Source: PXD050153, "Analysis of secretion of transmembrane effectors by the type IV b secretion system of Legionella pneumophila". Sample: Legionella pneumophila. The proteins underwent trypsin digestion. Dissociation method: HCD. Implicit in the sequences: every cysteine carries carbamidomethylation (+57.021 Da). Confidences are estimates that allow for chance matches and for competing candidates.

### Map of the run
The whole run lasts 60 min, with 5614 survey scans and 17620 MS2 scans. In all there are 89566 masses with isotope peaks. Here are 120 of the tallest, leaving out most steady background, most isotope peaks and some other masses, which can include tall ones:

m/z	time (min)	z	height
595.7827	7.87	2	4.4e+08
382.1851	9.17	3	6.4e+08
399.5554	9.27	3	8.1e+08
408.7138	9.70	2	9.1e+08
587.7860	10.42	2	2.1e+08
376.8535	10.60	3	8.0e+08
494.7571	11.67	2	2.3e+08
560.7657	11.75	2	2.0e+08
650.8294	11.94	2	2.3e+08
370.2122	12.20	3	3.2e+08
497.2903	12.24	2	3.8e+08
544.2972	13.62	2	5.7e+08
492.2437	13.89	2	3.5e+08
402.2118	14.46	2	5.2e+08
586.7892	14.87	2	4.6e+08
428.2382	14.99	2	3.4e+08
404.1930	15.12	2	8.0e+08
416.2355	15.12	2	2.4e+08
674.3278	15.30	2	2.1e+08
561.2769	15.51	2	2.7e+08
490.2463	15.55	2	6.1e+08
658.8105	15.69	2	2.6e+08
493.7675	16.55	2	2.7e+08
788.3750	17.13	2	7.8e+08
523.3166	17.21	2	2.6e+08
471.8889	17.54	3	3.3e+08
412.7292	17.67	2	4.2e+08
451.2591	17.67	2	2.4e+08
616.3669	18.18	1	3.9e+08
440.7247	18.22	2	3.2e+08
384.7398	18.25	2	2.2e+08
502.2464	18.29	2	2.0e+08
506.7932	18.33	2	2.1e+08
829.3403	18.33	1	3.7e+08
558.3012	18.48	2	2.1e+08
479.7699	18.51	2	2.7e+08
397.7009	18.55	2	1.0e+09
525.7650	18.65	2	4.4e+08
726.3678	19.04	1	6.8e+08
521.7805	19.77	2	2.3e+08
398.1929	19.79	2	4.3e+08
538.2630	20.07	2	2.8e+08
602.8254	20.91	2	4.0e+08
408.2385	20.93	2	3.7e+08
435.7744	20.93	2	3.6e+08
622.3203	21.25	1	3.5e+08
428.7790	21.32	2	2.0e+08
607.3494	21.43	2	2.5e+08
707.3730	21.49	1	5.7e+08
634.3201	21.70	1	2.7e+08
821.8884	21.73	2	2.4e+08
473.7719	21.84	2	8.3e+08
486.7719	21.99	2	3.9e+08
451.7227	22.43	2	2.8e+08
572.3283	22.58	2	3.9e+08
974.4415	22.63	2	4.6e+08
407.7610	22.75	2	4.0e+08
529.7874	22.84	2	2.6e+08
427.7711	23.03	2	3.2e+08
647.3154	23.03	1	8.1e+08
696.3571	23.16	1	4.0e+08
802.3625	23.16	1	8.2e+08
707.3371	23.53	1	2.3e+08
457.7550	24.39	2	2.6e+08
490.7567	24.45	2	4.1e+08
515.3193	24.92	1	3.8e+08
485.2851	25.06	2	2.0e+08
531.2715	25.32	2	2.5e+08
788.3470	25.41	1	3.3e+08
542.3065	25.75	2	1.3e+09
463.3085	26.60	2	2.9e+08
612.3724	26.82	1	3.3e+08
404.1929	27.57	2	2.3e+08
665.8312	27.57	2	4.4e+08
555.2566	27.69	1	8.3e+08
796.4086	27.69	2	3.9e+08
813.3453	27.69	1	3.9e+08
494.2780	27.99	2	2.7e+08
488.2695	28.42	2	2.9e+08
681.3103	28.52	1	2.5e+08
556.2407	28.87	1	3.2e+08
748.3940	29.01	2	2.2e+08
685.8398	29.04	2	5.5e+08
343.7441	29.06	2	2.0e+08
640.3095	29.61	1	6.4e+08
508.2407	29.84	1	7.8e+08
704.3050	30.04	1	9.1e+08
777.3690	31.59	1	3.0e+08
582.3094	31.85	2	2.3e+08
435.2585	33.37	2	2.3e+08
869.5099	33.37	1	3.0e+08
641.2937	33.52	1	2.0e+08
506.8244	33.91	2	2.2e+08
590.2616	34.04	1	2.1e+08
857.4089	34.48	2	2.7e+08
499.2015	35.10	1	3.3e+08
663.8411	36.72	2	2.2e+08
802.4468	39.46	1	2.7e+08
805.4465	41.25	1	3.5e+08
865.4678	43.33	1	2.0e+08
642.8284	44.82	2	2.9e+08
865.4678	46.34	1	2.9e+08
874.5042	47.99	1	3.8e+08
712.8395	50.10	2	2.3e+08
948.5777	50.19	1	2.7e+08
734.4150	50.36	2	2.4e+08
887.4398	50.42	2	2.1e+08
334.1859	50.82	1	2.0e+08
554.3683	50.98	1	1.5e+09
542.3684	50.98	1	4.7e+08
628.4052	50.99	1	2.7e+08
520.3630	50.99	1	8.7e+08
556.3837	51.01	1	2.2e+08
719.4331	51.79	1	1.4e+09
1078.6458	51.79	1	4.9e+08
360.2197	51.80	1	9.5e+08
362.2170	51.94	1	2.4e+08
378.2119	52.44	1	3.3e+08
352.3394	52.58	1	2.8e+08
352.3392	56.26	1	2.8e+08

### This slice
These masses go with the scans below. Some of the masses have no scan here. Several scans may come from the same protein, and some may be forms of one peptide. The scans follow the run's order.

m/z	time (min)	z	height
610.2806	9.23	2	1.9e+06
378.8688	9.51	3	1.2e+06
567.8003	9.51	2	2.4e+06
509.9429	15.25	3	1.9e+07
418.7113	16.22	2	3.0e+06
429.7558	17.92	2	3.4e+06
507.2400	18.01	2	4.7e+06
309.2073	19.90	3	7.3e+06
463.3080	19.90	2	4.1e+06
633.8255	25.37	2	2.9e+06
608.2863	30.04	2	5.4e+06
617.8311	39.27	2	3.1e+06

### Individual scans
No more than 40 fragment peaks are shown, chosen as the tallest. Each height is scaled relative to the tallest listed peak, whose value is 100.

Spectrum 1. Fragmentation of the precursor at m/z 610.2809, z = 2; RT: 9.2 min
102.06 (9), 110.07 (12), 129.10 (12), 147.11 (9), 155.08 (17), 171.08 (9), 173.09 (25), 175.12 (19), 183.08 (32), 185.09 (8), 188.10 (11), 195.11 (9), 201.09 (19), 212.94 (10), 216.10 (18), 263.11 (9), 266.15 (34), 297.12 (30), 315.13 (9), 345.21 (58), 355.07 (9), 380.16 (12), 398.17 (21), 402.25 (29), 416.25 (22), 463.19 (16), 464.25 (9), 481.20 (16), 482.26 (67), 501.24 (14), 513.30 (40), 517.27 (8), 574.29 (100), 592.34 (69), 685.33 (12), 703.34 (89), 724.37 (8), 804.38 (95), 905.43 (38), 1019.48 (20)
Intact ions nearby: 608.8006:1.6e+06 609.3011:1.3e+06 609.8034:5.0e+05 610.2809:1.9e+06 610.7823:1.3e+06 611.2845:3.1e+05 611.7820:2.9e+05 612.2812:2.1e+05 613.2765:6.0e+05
Annotated peaks:
102.06  a1
173.09  a2
175.12  y1
183.08  b2-H2O
188.10  int(NT-CO)
201.09  b2
216.10  int(NT)
297.12  b3-H2O
315.13  b3
398.17  b4-H2O
402.25  y3
501.24  y9-H2O 2+
517.27  y4
574.29  y5
685.33  y6-H2O
703.34  y6
804.38  y7
905.43  y8
1019.48  y9
Proposed sequence: EANTTEGDNIR
Probability: 0.99
Protein: Coiled coil domain protein (lpg1836, Q5ZUG2)

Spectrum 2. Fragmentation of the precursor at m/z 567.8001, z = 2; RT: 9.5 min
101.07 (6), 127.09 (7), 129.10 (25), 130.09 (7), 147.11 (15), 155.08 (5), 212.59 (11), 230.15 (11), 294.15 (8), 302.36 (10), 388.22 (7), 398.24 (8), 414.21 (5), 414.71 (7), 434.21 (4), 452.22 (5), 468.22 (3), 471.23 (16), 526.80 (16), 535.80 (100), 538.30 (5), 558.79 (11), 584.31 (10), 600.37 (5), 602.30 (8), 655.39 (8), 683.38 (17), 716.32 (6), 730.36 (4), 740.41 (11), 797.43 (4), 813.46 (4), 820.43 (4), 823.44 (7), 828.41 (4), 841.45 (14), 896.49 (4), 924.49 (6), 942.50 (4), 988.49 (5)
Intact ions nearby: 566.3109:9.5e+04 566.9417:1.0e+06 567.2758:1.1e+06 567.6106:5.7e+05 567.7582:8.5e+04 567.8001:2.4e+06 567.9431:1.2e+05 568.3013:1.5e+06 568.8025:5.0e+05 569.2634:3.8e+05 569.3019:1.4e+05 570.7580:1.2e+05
Annotated peaks:
101.07  imm(Q)
129.10  y1-H2O
130.09  y1-NH3
147.11  y1
230.15  y2-CH4SO
294.15  y2
388.22  y4-CH4SO
434.21  y4-H2O
452.22  y4
471.23  b4
535.80  p-CH4SO 2+
558.79  p-H2O 2+
584.31  b5
600.37  y6-CH4SO
655.39  a6
683.38  b6
740.41  b7
813.46  a8
823.44  b8-H2O
841.45  b8
924.49  b9-CH4SO
988.49  b9
Proposed sequence: RAQDLVGTM[Oxidation]K
Probability: 0.99
Protein: Coiled coil domain protein (lpg1836, Q5ZUG2)

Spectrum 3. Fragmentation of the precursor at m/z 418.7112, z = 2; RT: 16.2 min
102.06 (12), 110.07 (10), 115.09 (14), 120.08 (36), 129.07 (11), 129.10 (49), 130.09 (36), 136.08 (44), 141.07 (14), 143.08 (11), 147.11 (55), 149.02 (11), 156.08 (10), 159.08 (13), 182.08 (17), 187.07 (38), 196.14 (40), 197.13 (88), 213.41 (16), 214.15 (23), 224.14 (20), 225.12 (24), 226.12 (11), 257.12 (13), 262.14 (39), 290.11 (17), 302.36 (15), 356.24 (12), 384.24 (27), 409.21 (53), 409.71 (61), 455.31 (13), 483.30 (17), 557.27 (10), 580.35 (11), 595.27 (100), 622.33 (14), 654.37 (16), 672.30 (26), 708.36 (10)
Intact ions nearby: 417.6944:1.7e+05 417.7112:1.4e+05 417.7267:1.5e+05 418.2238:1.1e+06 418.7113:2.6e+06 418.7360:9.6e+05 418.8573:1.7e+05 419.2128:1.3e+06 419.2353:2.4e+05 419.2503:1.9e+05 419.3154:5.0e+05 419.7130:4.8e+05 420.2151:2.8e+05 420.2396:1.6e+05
Annotated peaks:
102.06  imm(E)
120.08  imm(F)
129.10  y1-H2O
130.09  y1-NH3
147.11  y1
159.08  int(GE-CO)
187.07  int(GE)
214.15  a2
224.14  b2-H2O
225.12  b2-NH3
262.14  y2
409.21  y3
409.71  p-H2O 2+
557.27  b5-H2O
595.27  y5
672.30  b6-H2O
708.36  y6
Proposed sequence: QLGEFDK
Probability: 0.99
Protein: Coiled coil domain protein (lpg1836, Q5ZUG2)

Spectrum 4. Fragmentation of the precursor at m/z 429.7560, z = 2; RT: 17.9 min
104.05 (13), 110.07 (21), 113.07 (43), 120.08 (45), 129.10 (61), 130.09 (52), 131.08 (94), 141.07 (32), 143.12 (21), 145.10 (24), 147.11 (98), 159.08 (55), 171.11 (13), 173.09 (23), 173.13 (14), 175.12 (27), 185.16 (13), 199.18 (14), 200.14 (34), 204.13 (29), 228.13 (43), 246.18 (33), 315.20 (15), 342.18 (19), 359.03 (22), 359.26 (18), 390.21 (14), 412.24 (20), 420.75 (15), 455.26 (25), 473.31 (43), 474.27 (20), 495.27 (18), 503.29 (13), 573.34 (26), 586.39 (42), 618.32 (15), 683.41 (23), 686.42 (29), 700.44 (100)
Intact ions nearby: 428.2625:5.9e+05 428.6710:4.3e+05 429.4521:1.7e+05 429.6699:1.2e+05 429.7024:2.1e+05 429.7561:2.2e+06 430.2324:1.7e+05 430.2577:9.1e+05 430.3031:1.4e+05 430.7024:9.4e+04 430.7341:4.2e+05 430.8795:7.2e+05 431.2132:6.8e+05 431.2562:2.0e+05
Annotated peaks:
145.10  a2
173.09  b2
175.12  y1
420.75  p-H2O 2+
474.27  y4
573.34  y5
686.42  y6
Proposed sequence: TALVEAVR
Probability: 0.75
Protein: Dot/Icm T4SS effector AnkQ/LegA10 (ankQ, A0AAP3HEQ3), if the peptide is right

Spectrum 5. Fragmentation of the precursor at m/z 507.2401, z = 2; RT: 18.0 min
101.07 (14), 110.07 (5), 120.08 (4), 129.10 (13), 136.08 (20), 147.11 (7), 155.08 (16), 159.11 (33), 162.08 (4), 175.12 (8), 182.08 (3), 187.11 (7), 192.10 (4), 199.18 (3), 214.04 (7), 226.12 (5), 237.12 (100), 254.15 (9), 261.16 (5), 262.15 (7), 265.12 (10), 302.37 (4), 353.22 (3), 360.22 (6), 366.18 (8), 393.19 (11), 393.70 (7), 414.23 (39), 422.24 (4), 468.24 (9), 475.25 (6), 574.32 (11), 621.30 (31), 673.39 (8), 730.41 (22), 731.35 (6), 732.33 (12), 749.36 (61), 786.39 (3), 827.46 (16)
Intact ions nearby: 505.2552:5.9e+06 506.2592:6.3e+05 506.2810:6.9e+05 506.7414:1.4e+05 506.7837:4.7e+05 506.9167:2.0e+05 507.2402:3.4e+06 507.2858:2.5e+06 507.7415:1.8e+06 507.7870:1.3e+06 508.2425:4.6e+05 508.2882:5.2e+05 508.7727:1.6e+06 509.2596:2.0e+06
Annotated peaks:
101.07  imm(Q)
136.08  imm(Y)
175.12  y1
237.12  a2
262.15  y2
265.12  b2
366.18  y6-H2O 2+
393.19  y3
621.30  y5
731.35  y6-H2O
732.33  y6-NH3
749.36  y6
Proposed sequence: TYQDIMSR
Probability: 0.99
Protein: Coiled coil domain protein (lpg1836, Q5ZUG2)
Likely co-fragmented peptide: SVPGVVDVNK, charge 2, m/z 507.29; its peaks: y1 147.11, b2 187.11, y2 261.16, y3 360.22, y4 475.25, y5 574.32, y6 673.39, y7 730.41, y8 827.46

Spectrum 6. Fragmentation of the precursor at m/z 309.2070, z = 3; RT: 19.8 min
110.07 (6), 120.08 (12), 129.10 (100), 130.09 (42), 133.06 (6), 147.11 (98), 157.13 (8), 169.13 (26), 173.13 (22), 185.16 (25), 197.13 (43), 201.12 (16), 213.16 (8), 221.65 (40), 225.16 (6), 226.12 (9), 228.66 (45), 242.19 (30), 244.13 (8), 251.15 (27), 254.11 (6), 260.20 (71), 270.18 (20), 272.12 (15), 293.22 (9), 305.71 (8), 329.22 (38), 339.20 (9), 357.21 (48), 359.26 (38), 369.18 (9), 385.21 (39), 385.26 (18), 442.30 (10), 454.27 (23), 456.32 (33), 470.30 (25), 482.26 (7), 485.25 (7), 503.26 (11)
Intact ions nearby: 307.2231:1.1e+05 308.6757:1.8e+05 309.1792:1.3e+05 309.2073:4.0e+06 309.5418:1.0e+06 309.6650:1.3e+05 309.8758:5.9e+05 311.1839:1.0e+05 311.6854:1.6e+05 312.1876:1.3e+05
Annotated peaks:
129.10  y1-H2O
130.09  y1-NH3
147.11  y1
169.13  int(PV-CO)
185.16  int(VI-CO)
197.13  int(PV)
213.16  int(VI)
225.16  b2-NH3
228.66  y4 2+
242.19  b2
244.13  int(KD)
260.20  y2
329.22  a3
339.20  b3-H2O
357.21  b3
359.26  y3
442.30  a4
454.27  int(KDIP)
456.32  y4
470.30  b4
Proposed sequence: LKDIPVIK
Probability: 0.99
Protein: Coiled coil domain protein (lpg1836, Q5ZUG2)

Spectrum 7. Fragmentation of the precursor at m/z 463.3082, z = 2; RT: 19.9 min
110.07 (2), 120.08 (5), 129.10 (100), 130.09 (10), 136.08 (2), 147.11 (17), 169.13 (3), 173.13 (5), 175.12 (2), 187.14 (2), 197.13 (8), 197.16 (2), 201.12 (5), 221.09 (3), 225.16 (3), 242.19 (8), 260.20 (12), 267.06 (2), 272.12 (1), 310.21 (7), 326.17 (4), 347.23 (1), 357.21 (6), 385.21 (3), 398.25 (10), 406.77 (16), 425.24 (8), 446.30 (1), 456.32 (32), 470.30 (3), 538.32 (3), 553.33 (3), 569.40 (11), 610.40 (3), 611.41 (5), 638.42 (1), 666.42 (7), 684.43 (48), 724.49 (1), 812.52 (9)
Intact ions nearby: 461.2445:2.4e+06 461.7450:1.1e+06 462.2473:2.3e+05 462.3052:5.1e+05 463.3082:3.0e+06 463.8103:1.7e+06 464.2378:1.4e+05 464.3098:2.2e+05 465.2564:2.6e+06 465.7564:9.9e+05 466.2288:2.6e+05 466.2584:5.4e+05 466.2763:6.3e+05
The same neutral mass as scan 6, in a different charge state and at about the same time. The peaks in common include that scan's b2, b3, b4, y1, y2 and y4.
Annotated peaks:
129.10  y1-H2O
130.09  y1-NH3
147.11  y1
169.13  int(PV-CO)
197.13  int(PV)
225.16  b2-NH3
242.19  b2
260.20  y2
310.21  int(IPV)
326.17  int(DIP)
357.21  b3
398.25  y7-NH3 2+
406.77  y7 2+
425.24  int(DIPV)
456.32  y4
470.30  b4
569.40  y5
638.42  a6
666.42  b6
684.43  y6
812.52  y7
Proposed sequence: LKDIPVIK
Probability: 0.99
Protein: Coiled coil domain protein (lpg1836, Q5ZUG2)

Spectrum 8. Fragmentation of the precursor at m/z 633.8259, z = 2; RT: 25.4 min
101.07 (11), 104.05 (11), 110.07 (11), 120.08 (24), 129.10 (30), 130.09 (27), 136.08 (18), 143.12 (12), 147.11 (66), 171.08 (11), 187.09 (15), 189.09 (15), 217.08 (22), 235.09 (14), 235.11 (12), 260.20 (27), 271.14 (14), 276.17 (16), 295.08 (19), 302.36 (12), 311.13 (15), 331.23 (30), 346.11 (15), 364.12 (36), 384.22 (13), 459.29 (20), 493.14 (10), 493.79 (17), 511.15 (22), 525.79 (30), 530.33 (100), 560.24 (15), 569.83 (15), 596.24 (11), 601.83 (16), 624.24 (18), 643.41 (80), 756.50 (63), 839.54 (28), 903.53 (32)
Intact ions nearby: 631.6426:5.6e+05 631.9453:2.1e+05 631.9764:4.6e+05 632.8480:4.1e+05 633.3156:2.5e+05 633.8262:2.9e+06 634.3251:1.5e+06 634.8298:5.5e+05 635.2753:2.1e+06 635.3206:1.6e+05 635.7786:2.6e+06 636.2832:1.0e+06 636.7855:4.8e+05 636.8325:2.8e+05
Annotated peaks:
101.07  imm(Q)
104.05  imm(M)
129.10  y1-H2O
130.09  y1-NH3
147.11  y1
189.09  a2
217.08  b2
260.20  y2
271.14  int(AQA)
295.08  int(M[Oxidation]M[Oxidation])
331.23  y3
346.11  b3-H2O
364.12  b3
384.22  int(IAQA)
459.29  y4
493.14  b4-H2O
493.79  y9-CH4SO 2+
511.15  b4
525.79  y9 2+
530.33  y5
560.24  b5-CH4SO
596.24  a5
601.83  p-CH4SO 2+
624.24  b5
643.41  y6
756.50  y7
839.54  y8-CH4SO
903.53  y8
Proposed sequence: TDM[Oxidation]M[Oxidation]LIAQAIK
Probability: 0.99
Protein: Coiled coil domain protein (lpg1836, Q5ZUG2)

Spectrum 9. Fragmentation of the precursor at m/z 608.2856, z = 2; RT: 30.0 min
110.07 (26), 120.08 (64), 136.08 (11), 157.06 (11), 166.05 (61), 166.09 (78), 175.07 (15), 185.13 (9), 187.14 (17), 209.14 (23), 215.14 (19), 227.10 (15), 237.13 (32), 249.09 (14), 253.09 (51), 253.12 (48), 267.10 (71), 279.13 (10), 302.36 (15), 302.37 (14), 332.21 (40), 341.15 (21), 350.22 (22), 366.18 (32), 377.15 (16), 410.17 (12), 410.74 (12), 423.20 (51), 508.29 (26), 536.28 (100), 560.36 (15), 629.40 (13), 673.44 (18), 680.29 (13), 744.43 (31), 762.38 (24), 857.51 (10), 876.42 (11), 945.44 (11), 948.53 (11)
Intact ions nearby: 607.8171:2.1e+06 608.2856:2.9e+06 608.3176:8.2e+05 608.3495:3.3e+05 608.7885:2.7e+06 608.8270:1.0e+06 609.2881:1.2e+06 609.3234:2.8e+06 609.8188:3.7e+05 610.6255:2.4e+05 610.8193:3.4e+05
Annotated peaks:
110.07  imm(H)
120.08  imm(F)
157.06  int(SS-H2O)
166.09  y1
175.07  int(SS)
227.10  int(PE)
253.09  b2
253.12  y2
341.15  int(PEN)
366.18  b3
423.20  b4
508.29  a5
536.28  b5
680.29  y6
762.38  b7
876.42  b8
945.44  b9-H2O
Proposed sequence: DHIGLPENSSF
Probability: 0.99
Protein: Coiled coil domain protein (lpg1836, Q5ZUG2)

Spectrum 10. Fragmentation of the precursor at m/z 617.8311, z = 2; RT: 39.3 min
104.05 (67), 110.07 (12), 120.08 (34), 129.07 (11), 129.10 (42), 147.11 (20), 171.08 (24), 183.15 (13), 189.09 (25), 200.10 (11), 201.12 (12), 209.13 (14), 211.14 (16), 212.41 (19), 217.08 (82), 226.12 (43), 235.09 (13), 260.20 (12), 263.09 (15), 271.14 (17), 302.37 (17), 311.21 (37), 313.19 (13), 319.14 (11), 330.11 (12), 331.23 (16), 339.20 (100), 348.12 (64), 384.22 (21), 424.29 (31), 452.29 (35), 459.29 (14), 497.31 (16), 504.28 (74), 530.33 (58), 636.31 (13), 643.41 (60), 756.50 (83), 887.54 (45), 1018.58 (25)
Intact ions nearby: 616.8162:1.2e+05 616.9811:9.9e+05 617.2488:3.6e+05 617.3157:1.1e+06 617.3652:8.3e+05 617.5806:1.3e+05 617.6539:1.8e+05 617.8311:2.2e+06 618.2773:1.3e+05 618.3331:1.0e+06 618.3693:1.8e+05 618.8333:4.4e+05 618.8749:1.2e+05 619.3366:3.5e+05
Against scan 8, the neutral mass is about 31.99 Da lighter. Shared peaks include scan 8's b2, y1, y2, y3, y4, y5, y6 and y7.
Annotated peaks:
104.05  imm(M)
129.10  y1-H2O
147.11  y1
189.09  a2
200.10  int(AQ)
217.08  b2
235.09  int(MM-CO)
260.20  y2
263.09  int(MM)
271.14  int(AQA)
313.19  int(IAQ)
330.11  b3-H2O
331.23  y3
348.12  b3
384.22  int(IAQA)
459.29  y4
530.33  y5
643.41  y6
756.50  y7
887.54  y8
1018.58  y9
Proposed sequence: TDMMLIAQAIK
Probability: 0.99
Protein: Coiled coil domain protein (lpg1836, Q5ZUG2)

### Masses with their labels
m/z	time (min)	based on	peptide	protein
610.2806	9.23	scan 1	EANTTEGDNIR	Coiled coil domain protein (Q5ZUG2)
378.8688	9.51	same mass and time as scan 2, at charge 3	RAQDLVGTM[Oxidation]K	Coiled coil domain protein (Q5ZUG2)
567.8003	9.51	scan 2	RAQDLVGTM[Oxidation]K	Coiled coil domain protein (Q5ZUG2)
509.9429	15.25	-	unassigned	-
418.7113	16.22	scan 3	QLGEFDK	Coiled coil domain protein (Q5ZUG2)
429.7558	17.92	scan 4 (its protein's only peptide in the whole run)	TALVEAVR (uncertain)	ankQ, if the peptide is right (rests on one peptide)
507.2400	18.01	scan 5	TYQDIMSR	Coiled coil domain protein (Q5ZUG2)
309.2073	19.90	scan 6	LKDIPVIK	Coiled coil domain protein (Q5ZUG2)
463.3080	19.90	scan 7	LKDIPVIK	Coiled coil domain protein (Q5ZUG2)
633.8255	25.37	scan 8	TDM[Oxidation]M[Oxidation]LIAQAIK	Coiled coil domain protein (Q5ZUG2)
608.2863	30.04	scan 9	DHIGLPENSSF	Coiled coil domain protein (Q5ZUG2)
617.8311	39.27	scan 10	TDMMLIAQAIK	Coiled coil domain protein (Q5ZUG2)

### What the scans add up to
- Scans 1, 2, 3, 5, 6, 7, 8, 9 and 10: 7 peptides of Coiled coil domain protein (lpg1836, Q5ZUG2). These scans cover residues 37-47, 83-93, 133-142, 212-218, 291-298, 334-344 and 406-413 of its 472 residues.